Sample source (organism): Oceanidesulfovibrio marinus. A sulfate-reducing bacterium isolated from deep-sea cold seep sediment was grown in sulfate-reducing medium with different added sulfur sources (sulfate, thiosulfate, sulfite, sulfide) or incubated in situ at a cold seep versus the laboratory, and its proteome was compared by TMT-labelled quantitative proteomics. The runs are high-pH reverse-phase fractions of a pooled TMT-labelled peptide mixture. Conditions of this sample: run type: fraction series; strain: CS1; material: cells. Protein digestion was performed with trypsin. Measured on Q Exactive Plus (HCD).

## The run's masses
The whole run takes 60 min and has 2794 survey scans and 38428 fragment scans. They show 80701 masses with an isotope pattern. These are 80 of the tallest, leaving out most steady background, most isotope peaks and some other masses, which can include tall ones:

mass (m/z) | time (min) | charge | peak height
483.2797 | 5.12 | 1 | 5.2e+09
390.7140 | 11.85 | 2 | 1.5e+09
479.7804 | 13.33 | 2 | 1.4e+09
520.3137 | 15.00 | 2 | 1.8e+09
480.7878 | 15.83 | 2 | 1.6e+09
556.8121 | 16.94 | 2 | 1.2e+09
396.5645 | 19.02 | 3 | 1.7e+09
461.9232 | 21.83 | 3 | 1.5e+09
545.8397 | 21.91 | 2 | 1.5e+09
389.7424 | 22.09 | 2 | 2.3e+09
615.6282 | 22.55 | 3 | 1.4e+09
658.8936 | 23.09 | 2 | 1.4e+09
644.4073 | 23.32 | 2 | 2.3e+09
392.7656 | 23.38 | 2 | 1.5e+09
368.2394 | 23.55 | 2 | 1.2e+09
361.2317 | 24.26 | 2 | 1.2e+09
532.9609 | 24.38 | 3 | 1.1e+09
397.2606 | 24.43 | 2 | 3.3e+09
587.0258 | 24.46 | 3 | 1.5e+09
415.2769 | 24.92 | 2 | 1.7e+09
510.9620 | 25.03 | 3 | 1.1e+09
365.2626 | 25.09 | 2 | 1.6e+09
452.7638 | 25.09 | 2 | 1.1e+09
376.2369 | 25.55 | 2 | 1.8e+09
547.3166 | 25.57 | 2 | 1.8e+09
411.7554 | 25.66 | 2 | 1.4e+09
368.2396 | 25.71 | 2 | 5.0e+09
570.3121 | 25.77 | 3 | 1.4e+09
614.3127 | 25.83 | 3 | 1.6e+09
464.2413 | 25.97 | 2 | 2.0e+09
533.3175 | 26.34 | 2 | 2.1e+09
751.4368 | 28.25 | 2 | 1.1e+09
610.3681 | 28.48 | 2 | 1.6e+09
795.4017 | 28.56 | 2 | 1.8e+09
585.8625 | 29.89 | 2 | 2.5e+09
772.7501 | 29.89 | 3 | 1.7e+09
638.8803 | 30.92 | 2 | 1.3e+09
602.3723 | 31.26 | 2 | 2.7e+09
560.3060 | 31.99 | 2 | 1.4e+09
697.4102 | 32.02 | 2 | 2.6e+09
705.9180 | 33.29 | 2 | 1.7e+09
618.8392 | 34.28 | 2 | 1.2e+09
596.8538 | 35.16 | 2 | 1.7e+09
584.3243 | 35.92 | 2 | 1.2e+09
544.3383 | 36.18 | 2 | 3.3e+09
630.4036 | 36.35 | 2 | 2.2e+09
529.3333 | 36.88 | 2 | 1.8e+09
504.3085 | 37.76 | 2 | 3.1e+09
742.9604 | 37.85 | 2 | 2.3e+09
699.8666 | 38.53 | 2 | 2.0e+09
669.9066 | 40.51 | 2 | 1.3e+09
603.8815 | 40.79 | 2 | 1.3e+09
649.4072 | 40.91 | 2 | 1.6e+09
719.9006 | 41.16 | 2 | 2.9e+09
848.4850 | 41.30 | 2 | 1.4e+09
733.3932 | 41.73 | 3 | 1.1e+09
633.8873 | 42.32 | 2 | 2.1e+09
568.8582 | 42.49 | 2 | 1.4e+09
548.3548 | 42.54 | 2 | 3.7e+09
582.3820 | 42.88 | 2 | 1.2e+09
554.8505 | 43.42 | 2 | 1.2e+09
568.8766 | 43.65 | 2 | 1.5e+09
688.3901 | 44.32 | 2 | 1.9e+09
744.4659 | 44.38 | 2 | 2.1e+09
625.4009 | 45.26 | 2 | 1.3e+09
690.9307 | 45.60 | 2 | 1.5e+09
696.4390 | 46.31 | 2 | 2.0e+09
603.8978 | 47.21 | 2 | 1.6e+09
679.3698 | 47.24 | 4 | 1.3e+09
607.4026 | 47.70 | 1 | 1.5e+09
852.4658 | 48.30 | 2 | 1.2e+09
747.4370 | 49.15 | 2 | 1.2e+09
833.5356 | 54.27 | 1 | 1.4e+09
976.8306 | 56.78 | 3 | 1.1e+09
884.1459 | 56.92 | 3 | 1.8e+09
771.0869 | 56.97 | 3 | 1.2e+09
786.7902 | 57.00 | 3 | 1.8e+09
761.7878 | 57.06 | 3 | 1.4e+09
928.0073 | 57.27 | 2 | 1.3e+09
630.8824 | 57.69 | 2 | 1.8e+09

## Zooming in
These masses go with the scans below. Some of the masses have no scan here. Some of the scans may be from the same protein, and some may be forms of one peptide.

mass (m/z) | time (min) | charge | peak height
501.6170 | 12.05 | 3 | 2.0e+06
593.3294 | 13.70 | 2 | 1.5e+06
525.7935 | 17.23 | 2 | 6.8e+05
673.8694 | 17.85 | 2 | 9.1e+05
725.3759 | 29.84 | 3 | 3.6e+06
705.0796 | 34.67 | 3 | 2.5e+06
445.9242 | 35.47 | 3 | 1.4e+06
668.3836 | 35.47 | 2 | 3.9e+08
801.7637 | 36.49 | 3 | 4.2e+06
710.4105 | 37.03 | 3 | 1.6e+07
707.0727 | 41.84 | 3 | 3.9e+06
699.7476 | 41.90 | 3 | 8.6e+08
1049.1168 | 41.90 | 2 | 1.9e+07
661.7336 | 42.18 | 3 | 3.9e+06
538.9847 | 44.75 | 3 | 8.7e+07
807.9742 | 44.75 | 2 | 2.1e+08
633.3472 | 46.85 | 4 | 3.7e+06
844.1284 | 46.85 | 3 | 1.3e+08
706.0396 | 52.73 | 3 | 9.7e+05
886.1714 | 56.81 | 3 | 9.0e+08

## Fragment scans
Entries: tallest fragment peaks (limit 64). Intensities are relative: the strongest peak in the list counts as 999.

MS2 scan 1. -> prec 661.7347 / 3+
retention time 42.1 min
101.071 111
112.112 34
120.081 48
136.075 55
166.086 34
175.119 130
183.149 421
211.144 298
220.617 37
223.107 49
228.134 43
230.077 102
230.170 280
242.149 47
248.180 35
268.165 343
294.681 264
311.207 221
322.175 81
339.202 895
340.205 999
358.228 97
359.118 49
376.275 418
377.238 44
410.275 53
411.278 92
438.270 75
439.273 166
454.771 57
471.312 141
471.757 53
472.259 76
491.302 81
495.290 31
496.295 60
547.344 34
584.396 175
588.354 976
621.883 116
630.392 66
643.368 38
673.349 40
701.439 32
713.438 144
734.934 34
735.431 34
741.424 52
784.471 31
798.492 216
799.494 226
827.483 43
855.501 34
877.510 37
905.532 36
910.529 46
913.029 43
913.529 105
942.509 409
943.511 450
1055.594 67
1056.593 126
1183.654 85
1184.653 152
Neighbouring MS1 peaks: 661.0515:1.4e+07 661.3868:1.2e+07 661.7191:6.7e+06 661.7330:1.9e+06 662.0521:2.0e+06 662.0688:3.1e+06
ID: [TMT6plex]-WQELVK[TMT6plex]PEQIVR (0.50); else other (0.50)
Source protein: DNA-directed RNA polymerase subunit alpha (rpoA, A0A6P1ZEJ3), if the peptide is right
Assignments: 101.07: imm(Q), 175.12: y1, 230.17: whole tag, 621.88: b6 2+, 673.35: b3, 734.93: b8 2+, 735.43: b8 2+ isotope, 741.42: y6, 784.47: y11 2+, 855.50: b10 2+

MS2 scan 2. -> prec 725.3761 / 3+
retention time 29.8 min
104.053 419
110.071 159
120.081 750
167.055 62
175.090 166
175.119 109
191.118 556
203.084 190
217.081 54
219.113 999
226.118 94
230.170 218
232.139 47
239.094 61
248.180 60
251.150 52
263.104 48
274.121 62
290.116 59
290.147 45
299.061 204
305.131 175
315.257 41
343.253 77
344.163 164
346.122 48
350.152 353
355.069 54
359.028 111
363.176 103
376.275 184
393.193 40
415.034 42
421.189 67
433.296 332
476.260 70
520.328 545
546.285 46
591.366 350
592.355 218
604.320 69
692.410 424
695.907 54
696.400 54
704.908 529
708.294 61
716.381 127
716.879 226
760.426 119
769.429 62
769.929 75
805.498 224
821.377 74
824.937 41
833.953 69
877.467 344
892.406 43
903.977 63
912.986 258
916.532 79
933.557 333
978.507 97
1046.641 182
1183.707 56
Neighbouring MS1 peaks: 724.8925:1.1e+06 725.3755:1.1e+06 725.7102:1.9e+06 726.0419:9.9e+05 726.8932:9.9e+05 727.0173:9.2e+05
ID: FAMASEEPQHIQLTASGK[TMT6plex] (0.99)
Source protein: DNA-directed RNA polymerase subunit alpha (rpoA, A0A6P1ZEJ3)
Assignments: 104.05: imm(M), 110.07: imm(H), 120.08: imm(F), 175.09: internal AM-CO, 191.12: a2, 203.08: internal AM, 217.08: internal SE, 219.11: b2, 226.12: internal PQ, 230.17: whole tag, 251.15: internal HI, 274.12: internal AMA, 290.12: internal MAS, 346.12: internal SEE, 350.15: b3, 363.18: internal PQH, 376.28: y1, 393.19: a4, 421.19: b4, 433.30: y2, 476.26: internal PQHI, 520.33: y3, 591.37: y4, 592.36: y9 2+, 604.32: internal PQHIQ, 692.41: y5, 695.91: y11-H2O 2+, 696.40: y11-NH3 2+, 704.91: y11 2+, 760.43: y12-H2O 2+, 769.43: y12 2+, 769.93: y12 2+ isotope, 805.50: y6, 833.95: y13 2+, 877.47: y14 2+, 903.98: y15-H2O 2+, 912.99: y15 2+, 916.53: y7-NH3, 933.56: y7, 978.51: y16 2+, 1046.64: y8, 1183.71: y9

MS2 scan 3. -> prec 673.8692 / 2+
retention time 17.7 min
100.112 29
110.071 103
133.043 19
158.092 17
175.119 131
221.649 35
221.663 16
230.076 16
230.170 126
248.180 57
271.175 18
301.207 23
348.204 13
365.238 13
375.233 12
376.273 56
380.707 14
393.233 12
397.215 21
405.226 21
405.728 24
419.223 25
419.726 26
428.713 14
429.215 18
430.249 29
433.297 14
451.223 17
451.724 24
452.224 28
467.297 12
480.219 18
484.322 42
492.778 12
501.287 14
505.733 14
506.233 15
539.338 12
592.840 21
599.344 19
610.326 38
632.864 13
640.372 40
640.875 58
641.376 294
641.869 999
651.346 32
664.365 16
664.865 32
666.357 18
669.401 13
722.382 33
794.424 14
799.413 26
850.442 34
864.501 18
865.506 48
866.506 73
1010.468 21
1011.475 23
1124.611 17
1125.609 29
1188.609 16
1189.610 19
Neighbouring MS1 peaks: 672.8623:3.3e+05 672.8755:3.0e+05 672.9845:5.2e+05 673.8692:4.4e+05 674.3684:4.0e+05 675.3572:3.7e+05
ID: [TMT6plex]-AEASM[Oxidation]QPVLR (0.90)
Source protein: DUF2959 domain-containing protein (E8L03_13930, A0ABX6NH57)
Assignments: 158.09: y1-NH3, 175.12: y1, 230.17: whole tag, 271.18: y2-NH3, 301.21: b1, 430.25: b2, 467.30: y4-NH3, 484.32: y4, 501.29: b3, 641.87: p-CH4SO 2+, 664.87: p-H2O 2+, 799.41: b6-CH4SO

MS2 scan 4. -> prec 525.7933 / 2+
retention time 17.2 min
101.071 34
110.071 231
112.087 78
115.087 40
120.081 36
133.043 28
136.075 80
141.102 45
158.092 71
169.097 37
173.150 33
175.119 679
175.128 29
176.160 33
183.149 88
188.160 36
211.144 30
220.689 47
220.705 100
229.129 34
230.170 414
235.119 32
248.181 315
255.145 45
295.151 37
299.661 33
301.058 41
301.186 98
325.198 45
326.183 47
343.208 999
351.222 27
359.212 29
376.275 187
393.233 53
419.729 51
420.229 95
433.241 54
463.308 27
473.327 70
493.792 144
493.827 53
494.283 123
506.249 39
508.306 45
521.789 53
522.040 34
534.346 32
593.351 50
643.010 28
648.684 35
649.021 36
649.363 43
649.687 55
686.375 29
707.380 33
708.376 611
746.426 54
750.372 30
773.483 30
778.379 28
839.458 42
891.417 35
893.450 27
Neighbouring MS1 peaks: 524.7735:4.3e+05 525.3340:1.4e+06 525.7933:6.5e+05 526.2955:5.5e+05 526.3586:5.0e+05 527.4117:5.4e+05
ID: [TMT6plex]-YTVDPAR (0.85); else other (0.15)
Source protein: DNA-directed RNA polymerase subunit alpha (rpoA, A0A6P1ZEJ3)
Assignments: 112.09: imm(R-NH3), 136.08: imm(Y), 141.10: internal PA-CO, 158.09: y1-NH3, 169.10: internal PA, 175.12: y1, 229.13: y2-NH3, 230.17: whole tag, 325.20: y3-H2O, 326.18: y3-NH3, 343.21: y3, 393.23: b1, 494.28: b2, 593.35: b3, 708.38: b4

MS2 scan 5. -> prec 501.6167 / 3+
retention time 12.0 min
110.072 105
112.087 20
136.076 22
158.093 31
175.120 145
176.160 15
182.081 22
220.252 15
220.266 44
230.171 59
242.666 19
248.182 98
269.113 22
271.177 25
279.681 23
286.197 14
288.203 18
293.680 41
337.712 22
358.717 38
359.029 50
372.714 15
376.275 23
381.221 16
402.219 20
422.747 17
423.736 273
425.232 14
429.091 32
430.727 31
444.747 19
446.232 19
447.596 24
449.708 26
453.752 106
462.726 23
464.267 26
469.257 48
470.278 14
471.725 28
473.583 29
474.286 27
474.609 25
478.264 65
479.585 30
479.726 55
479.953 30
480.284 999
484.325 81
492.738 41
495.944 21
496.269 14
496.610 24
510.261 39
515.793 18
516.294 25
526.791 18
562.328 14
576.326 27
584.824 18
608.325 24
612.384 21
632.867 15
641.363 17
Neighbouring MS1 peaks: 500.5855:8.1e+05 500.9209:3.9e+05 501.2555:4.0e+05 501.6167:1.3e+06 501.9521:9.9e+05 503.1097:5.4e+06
ID: [TMT6plex]-RAEASM[Oxidation]QPVLR (0.99)
Source protein: DUF2959 domain-containing protein (E8L03_13930, A0ABX6NH57)
Assignments: 112.09: imm(R-NH3), 158.09: y1-NH3, 175.12: y1, 230.17: whole tag, 242.67: y4 2+, 271.18: y2-NH3, 288.20: y2, 293.68: b3 2+, 372.71: b5 2+, 446.23: b6 2+, 480.28: p-CH4SO 3+, 484.33: y4, 495.94: p-NH3 3+, 510.26: b7 2+, 608.33: b9 2+, 612.38: y5

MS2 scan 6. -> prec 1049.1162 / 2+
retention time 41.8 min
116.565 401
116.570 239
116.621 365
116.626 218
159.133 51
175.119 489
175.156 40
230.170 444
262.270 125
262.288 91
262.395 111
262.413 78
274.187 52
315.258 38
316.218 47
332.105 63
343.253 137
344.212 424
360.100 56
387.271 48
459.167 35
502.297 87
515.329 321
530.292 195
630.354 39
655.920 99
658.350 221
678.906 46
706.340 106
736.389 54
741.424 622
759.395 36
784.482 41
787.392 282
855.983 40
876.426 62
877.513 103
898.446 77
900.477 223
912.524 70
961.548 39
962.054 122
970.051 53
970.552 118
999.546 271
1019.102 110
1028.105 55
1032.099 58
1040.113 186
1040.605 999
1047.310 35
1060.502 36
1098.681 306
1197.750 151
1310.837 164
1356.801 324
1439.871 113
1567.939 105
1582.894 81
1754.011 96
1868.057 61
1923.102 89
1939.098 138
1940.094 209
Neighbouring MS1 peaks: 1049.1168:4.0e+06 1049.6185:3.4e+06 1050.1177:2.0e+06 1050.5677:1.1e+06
ID: [TMT6plex]-NWQELVK[TMT6plex]PEQIVR (0.99)
Source protein: DNA-directed RNA polymerase subunit alpha (rpoA, A0A6P1ZEJ3)
Assignments: 175.12: y1, 230.17: whole tag, 274.19: y2, 316.22: a1, 344.21: b1, 387.27: y3, 502.30: a2, 515.33: y4, 530.29: b2, 630.35: a3, 655.92: y9 2+, 658.35: b3, 678.91: b7 2+, 741.42: y6, 759.40: a4, 787.39: b4, 855.98: b10 2+, 877.51: y12 2+, 900.48: b5, 912.52: b11 2+, 962.05: b12 2+, 999.55: b6, 1040.11: p-H2O 2+, 1040.61: p-NH3 2+, 1098.68: y7, 1197.75: y8, 1310.84: y9, 1356.80: b7, 1439.87: y10, 1567.94: y11, 1582.89: b9, 1754.01: y12, 1923.10: b12

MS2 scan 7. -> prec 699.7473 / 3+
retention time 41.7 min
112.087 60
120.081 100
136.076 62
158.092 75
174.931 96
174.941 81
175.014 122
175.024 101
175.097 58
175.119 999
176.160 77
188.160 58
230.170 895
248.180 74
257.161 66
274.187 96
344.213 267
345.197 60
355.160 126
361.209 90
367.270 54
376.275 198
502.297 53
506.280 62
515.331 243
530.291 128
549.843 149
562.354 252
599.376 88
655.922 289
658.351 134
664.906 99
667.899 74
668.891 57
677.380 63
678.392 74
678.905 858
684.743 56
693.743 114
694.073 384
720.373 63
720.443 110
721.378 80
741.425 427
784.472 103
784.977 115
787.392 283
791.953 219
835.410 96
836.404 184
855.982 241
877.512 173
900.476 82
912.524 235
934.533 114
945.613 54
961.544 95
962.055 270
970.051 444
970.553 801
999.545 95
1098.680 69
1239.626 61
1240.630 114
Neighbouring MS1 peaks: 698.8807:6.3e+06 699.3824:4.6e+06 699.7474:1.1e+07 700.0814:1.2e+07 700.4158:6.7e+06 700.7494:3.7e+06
Same neutral mass as scan 6, in a different charge state and at about the same time. Shared peaks include that scan's b12 2+, y1, y2, y4, y6, y7, y9 2+ and y12 2+.
ID: [TMT6plex]-NWQELVK[TMT6plex]PEQIVR (0.99)
Source protein: DNA-directed RNA polymerase subunit alpha (rpoA, A0A6P1ZEJ3)
Assignments: 112.09: imm(R-NH3), 158.09: y1-NH3, 175.12: y1, 230.17: whole tag, 257.16: y2-NH3, 274.19: y2, 344.21: b1, 355.16: internal PEQ, 502.30: a2, 515.33: y4, 530.29: b2, 549.84: y7 2+, 599.38: y8 2+, 655.92: y9 2+, 658.35: b3, 678.91: b7 2+, 693.74: p-H2O 3+, 694.07: p-NH3 3+, 720.44: y10 2+, 741.43: y6, 784.47: y11 2+, 784.98: y11 2+ isotope, 787.39: b4, 791.95: b9 2+, 855.98: b10 2+, 877.51: y12 2+, 900.48: b5, 912.52: b11 2+, 962.06: b12 2+, 999.55: b6, 1098.68: y7

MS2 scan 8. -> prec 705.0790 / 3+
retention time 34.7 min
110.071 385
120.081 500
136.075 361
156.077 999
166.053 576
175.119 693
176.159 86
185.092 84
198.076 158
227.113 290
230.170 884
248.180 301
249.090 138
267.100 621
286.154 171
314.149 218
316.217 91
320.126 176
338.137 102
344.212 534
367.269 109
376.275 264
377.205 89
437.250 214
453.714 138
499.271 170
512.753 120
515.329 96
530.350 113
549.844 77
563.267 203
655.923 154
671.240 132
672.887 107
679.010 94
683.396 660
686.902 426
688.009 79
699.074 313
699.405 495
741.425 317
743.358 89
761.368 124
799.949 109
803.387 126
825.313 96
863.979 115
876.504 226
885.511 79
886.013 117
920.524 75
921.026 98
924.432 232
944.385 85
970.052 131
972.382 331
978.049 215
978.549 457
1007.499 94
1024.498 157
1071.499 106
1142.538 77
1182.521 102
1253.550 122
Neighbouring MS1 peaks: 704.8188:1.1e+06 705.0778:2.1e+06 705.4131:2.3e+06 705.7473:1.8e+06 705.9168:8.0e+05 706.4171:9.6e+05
Relative to scan 7, this peptide measures about 16.00 Da heavier. Recurring here: scan 7's b1, y1, y4, y6, y7 2+ and y9 2+. Shifted by that mass, divided by the ion's charge: that scan's b4 to 803.39, b7 2+ to 686.90, b9 2+ to 799.95, b10 2+ to 863.98, b11 2+ to 920.52.
ID: [TMT6plex]-NW[Oxidation]QELVK[TMT6plex]PEQIVR (0.70); else other (0.30)
Source protein: DNA-directed RNA polymerase subunit alpha (rpoA, A0A6P1ZEJ3), if the peptide is right
Assignments: 175.12: y1, 230.17: whole tag, 316.22: a1, 344.21: b1, 515.33: y4, 549.84: y7 2+, 655.92: y9 2+, 686.90: b7 2+, 699.07: p-H2O 3+, 699.41: p-NH3 3+, 741.43: y6, 799.95: b9 2+, 803.39: b4, 863.98: b10 2+, 876.50: y12-H2O 2+, 885.51: y12 2+, 886.01: y12 2+ isotope, 920.52: b11 2+, 921.03: b11 2+ isotope, 970.05: b12 2+

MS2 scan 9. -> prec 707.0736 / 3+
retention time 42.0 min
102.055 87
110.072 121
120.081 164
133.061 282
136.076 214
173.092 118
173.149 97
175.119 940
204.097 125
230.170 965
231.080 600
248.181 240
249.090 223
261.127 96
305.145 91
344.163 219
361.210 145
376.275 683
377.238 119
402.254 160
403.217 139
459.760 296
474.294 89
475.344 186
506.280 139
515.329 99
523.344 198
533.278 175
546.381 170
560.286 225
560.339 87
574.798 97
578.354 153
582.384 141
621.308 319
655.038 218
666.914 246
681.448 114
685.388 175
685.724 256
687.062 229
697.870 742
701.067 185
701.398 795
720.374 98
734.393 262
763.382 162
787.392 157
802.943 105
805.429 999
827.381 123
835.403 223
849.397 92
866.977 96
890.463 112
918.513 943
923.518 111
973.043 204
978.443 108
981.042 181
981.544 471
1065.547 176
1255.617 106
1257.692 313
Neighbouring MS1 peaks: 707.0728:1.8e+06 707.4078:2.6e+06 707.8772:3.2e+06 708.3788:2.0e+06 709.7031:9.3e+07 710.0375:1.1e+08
ID: no peptide assigned

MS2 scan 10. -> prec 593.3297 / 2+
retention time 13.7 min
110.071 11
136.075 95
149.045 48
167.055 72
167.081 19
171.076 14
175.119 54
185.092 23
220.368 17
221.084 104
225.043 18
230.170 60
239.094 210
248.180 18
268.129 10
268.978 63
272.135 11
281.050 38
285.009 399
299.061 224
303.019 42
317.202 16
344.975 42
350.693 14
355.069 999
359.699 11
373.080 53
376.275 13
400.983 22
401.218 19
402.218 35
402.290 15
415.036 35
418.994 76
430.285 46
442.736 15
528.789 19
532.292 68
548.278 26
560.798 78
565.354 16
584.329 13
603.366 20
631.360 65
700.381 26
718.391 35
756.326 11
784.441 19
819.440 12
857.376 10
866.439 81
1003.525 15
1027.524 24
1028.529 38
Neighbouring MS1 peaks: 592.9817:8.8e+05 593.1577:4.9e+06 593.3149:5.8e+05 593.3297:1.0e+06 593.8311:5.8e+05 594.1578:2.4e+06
ID: [TMT6plex]-GDTSYGK[TMT6plex] (0.90)
Source protein: DNA-directed RNA polymerase subunit alpha (rpoA, A0A6P1ZEJ3)
Assignments: 136.08: imm(Y), 230.17: whole tag, 376.28: y1, 402.22: b2, 584.33: p-H2O 2+, 784.44: y5

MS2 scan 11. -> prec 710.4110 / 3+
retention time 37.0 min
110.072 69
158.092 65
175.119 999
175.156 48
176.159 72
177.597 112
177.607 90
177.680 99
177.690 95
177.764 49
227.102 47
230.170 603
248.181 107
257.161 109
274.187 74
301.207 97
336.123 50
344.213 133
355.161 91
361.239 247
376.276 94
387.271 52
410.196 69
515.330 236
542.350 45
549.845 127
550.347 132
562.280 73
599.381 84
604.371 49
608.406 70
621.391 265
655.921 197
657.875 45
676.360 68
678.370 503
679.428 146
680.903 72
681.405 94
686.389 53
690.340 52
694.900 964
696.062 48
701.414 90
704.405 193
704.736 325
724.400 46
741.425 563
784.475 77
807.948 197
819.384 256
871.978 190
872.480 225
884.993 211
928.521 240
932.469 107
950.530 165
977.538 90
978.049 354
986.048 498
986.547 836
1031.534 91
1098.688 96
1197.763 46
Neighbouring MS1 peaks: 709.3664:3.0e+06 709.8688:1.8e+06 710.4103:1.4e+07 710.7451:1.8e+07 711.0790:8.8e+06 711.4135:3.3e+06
Against scan 7, this peptide measures about 31.99 Da heavier. Recurring here: scan 7's y2, y4, y6, y7, y7 2+, y8 2+, y9 2+ and y11 2+. Shifted by that mass: that scan's b2 to 562.28, b3 to 690.34, b4 to 819.38, b5 to 932.47, b6 to 1031.53.
ID: [TMT6plex]-NW[Dioxidation]QELVK[TMT6plex]PEQIVR (0.90)
Source protein: DNA-directed RNA polymerase subunit alpha (rpoA, A0A6P1ZEJ3)
Assignments: 158.09: y1-NH3, 175.12: y1, 227.10: internal PE, 230.17: whole tag, 257.16: y2-NH3, 274.19: y2, 344.21: b1, 355.16: internal PEQ, 387.27: y3, 515.33: y4, 549.85: y7 2+, 550.35: y7 2+ isotope, 562.28: b2, 599.38: y8 2+, 655.92: y9 2+, 686.39: b7-NH3 2+, 690.34: b3, 694.90: b7 2+, 704.41: p-H2O 3+, 704.74: p-NH3 3+, 724.40: y6-NH3, 741.43: y6, 784.48: y11 2+, 807.95: b9 2+, 819.38: b4, 871.98: b10 2+, 872.48: b10 2+ isotope, 884.99: y12-NH3 2+, 928.52: b11 2+, 932.47: b5, 978.05: b12 2+, 1031.53: b6, 1098.69: y7

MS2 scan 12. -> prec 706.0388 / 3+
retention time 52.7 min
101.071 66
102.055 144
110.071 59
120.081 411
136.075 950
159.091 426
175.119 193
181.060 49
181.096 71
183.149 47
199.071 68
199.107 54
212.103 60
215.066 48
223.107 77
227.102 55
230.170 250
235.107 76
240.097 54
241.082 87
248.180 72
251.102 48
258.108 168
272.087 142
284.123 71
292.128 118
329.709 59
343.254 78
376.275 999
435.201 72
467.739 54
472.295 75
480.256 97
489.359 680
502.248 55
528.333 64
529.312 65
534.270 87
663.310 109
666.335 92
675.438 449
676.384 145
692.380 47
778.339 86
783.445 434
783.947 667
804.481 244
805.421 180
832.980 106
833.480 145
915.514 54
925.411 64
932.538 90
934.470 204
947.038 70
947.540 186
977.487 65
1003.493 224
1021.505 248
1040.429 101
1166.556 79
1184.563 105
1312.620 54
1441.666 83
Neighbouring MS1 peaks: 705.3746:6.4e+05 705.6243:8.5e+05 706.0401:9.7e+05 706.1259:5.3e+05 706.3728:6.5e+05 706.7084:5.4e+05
ID: [TMT6plex]-IEGFEQ[Deamidated]SYQEWLK[TMT6plex] (0.99)
Source protein: DNA-directed RNA polymerase subunit alpha (rpoA, A0A6P1ZEJ3)
Assignments: 101.07: imm(Q), 102.06: imm(E), 120.08: imm(F), 136.08: imm(Y), 159.09: imm(W), 223.11: internal SY-CO, 230.17: whole tag, 240.10: internal QE-H2O, 251.10: internal SY, 258.11: internal QE, 292.13: internal YQ, 329.71: y3-NH3 2+, 343.25: b1, 376.28: y1, 472.30: b2, 489.36: y2, 529.31: b3, 675.44: y3, 676.38: b4, 804.48: y4, 805.42: b5, 915.51: y5-NH3, 932.54: y5, 934.47: b6, 1003.49: b7-H2O, 1021.51: b7, 1166.56: b8-H2O, 1184.56: b8, 1312.62: b9, 1441.67: b10

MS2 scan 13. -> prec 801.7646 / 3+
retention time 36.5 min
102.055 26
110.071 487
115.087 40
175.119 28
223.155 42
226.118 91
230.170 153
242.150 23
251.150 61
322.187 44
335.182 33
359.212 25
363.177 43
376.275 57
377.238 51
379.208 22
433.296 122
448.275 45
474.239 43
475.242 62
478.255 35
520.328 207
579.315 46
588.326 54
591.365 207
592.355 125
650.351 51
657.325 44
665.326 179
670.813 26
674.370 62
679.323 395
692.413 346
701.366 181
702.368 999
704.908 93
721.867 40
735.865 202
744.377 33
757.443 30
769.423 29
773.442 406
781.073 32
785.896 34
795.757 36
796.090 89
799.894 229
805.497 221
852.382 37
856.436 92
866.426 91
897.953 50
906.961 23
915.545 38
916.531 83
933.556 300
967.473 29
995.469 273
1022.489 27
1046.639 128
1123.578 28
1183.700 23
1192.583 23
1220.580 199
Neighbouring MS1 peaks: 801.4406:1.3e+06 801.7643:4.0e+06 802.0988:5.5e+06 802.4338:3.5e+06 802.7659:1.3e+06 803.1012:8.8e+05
Relative to scan 2, the neutral mass is about 229.17 Da heavier. Recurring here: that scan's y5, y6, y7, y8, y9, y9 2+, y11 2+ and y12 2+. Shifted by that mass: scan 2's b2 to 448.28, b3 to 579.32, b4 to 650.35.
ID: [TMT6plex]-FAMASEEPQHIQLTASGK[TMT6plex] (0.99)
Source protein: DNA-directed RNA polymerase subunit alpha (rpoA, A0A6P1ZEJ3)
Assignments: 102.06: imm(E), 110.07: imm(H), 223.16: internal HI-CO, 226.12: internal PQ, 230.17: whole tag, 242.15: internal IQ, 251.15: internal HI, 363.18: internal PQH, 376.28: y1, 377.24: b1, 379.21: internal QHI, 433.30: y2, 448.28: b2, 520.33: y3, 579.32: b3, 591.37: y4, 592.36: y9 2+, 650.35: b4, 670.81: b10-NH3 2+, 679.32: b10 2+, 692.41: y5, 704.91: y11 2+, 735.87: b11 2+, 769.42: y12 2+, 795.76: p-H2O 3+, 796.09: p-NH3 3+, 799.89: b12 2+, 805.50: y6, 856.44: b13 2+, 866.43: b6, 897.95: b14-H2O 2+, 906.96: b14 2+, 915.55: y7-H2O, 916.53: y7-NH3, 933.56: y7, 967.47: a7, 995.47: b7, 1046.64: y8, 1183.70: y9, 1192.58: a9, 1220.58: b9

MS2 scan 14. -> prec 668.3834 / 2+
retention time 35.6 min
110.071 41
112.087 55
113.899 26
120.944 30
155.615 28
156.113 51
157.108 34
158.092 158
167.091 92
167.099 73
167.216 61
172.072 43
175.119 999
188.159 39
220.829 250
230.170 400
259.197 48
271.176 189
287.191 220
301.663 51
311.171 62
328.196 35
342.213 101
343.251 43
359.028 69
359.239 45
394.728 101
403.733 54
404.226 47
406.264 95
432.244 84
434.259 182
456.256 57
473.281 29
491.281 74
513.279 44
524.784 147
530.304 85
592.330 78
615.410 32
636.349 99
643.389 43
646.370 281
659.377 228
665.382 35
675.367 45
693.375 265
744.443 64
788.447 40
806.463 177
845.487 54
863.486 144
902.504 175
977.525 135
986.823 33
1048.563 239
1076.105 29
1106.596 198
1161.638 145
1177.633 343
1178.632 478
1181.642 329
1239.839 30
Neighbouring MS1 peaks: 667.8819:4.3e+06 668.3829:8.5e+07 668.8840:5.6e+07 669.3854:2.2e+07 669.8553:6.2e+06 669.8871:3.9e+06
ID: [TMT6plex]-GFGTTIGNALR (0.99)
Source protein: DNA-directed RNA polymerase subunit alpha (rpoA, A0A6P1ZEJ3)
Assignments: 112.09: imm(R-NH3), 157.11: y1-H2O, 158.09: y1-NH3, 172.07: internal GN, 175.12: y1, 230.17: whole tag, 259.20: a1, 271.18: y2-NH3, 287.19: b1, 342.21: y3-NH3, 359.24: y3, 406.26: a2, 434.26: b2, 456.26: y4-NH3, 473.28: y4, 491.28: b3, 513.28: y5-NH3, 530.30: y5, 592.33: b4, 643.39: y6, 659.38: p-H2O 2+, 665.38: a5, 675.37: b5-H2O, 693.38: b5, 744.44: y7, 788.45: b6-H2O, 806.46: b6, 845.49: y8, 863.49: b7, 902.50: y9, 977.53: b8, 1048.56: b9, 1161.64: b10

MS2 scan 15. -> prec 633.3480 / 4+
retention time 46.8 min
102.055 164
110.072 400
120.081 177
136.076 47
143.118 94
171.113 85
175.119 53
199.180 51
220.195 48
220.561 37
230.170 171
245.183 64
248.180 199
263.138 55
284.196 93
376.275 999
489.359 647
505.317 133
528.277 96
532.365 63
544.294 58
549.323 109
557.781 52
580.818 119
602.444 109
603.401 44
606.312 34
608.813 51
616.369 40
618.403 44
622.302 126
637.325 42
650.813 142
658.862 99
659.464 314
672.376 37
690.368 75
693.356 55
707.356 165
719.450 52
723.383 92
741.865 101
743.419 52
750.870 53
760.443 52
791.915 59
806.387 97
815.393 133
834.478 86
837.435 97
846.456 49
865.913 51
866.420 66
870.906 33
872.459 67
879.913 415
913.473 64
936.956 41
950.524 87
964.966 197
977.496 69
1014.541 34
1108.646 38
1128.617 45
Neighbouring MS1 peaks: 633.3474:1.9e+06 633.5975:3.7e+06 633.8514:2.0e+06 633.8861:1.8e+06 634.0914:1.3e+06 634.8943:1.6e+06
ID: [TMT6plex]-GYVPAEMHEGLSEEIGLIK[TMT6plex] (0.99)
Source protein: DNA-directed RNA polymerase subunit alpha (rpoA, A0A6P1ZEJ3)
Assignments: 102.06: imm(E), 110.07: imm(H), 136.08: imm(Y), 143.12: internal GL-CO, 171.11: internal GL, 230.17: whole tag, 245.18: y2 2+, 263.14: internal YV, 284.20: internal IGL, 376.28: y1, 489.36: y2, 549.32: b3, 557.78: b8 2+, 602.44: y3, 622.30: b9 2+, 650.81: b10 2+, 659.46: y4, 707.36: b11 2+, 741.87: b12-H2O 2+, 750.87: b12 2+, 806.39: b13-H2O 2+, 815.39: b13 2+, 846.46: b6, 870.91: b14-H2O 2+, 879.91: b14 2+, 964.97: b16 2+, 977.50: b7

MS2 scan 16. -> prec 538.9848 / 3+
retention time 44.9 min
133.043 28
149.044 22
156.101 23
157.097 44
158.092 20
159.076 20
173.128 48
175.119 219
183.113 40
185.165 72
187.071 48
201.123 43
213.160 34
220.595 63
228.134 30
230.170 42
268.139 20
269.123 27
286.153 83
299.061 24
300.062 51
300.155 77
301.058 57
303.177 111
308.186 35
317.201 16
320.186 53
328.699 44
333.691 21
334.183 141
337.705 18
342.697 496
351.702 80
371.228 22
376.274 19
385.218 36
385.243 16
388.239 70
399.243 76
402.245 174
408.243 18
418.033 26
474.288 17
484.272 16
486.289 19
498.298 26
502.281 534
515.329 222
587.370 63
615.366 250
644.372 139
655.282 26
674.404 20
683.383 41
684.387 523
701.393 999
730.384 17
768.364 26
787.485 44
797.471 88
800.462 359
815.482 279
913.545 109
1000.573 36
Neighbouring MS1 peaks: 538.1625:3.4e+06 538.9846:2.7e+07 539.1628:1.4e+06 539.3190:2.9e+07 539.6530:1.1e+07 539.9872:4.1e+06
ID: [TMT6plex]-SANISLVGELVQR (0.99)
Source protein: DNA-directed RNA polymerase subunit alpha (rpoA, A0A6P1ZEJ3)
Assignments: 157.10: internal VG, 158.09: y1-NH3, 159.08: internal GE-CO, 173.13: internal IS-CO, 175.12: y1, 183.11: internal IS-H2O, 185.17: internal LV-CO, 187.07: internal GE, 201.12: internal IS, 213.16: internal LV, 228.13: internal NI, 230.17: whole tag, 286.15: y2-NH3, 300.16: internal GEL, 303.18: y2, 317.20: b1, 385.22: y3-NH3, 388.24: b2, 402.25: y3, 474.29: a3, 484.27: b3-H2O, 498.30: y4-NH3, 502.28: b3, 515.33: y4, 587.37: a4, 615.37: b4, 644.37: y5, 683.38: y6-H2O, 684.39: b5-H2O, 701.39: y6, 787.49: a6, 797.47: b6-H2O, 800.46: y7, 815.48: b6, 913.55: y8, 1000.57: y9

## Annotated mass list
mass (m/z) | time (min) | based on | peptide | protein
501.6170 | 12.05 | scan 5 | [TMT6plex]-RAEASM[Oxidation]QPVLR | DUF2959 domain-containing protein (A0ABX6NH57)
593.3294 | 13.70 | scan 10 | [TMT6plex]-GDTSYGK[TMT6plex] | rpoA
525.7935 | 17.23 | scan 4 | [TMT6plex]-YTVDPAR | rpoA
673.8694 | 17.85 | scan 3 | [TMT6plex]-AEASM[Oxidation]QPVLR | DUF2959 domain-containing protein (A0ABX6NH57)
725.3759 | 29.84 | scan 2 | FAMASEEPQHIQLTASGK[TMT6plex] | rpoA
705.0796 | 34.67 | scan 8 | [TMT6plex]-NW[Oxidation]QELVK[TMT6plex]PEQIVR (uncertain) | rpoA, if the peptide is right
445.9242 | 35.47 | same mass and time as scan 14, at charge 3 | [TMT6plex]-GFGTTIGNALR | rpoA
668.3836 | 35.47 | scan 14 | [TMT6plex]-GFGTTIGNALR | rpoA
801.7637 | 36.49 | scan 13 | [TMT6plex]-FAMASEEPQHIQLTASGK[TMT6plex] | rpoA
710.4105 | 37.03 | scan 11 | [TMT6plex]-NW[Dioxidation]QELVK[TMT6plex]PEQIVR | rpoA
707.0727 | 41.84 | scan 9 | unassigned | -
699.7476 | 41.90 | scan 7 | [TMT6plex]-NWQELVK[TMT6plex]PEQIVR | rpoA
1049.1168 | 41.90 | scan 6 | [TMT6plex]-NWQELVK[TMT6plex]PEQIVR | rpoA
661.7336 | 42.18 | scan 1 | [TMT6plex]-WQELVK[TMT6plex]PEQIVR (only a guess) | rpoA, if the peptide is right
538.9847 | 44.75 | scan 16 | [TMT6plex]-SANISLVGELVQR | rpoA
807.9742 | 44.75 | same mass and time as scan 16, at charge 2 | [TMT6plex]-SANISLVGELVQR | rpoA
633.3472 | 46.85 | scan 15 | [TMT6plex]-GYVPAEMHEGLSEEIGLIK[TMT6plex] | rpoA
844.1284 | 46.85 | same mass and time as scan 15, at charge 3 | [TMT6plex]-GYVPAEMHEGLSEEIGLIK[TMT6plex] | rpoA
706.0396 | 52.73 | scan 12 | [TMT6plex]-IEGFEQ[Deamidated]SYQEWLK[TMT6plex] | rpoA
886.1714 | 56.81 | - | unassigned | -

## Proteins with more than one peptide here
- Scans 2, 4, 6, 7, 10, 11, 12, 13, 14, 15 and 16: 8 peptides of DNA-directed RNA polymerase subunit alpha (rpoA, A0A6P1ZEJ3). These scans cover residues 14-26, 30-36, 45-55, 101-118, 161-179, 192-198, 282-294 and 328-340 of its 347 residues. Scans 1 and 8 may belong here too.
- Scans 3 and 5: 2 peptides of DUF2959 domain-containing protein (E8L03_13930, A0ABX6NH57). These scans cover residues 161-171 of its 227 residues.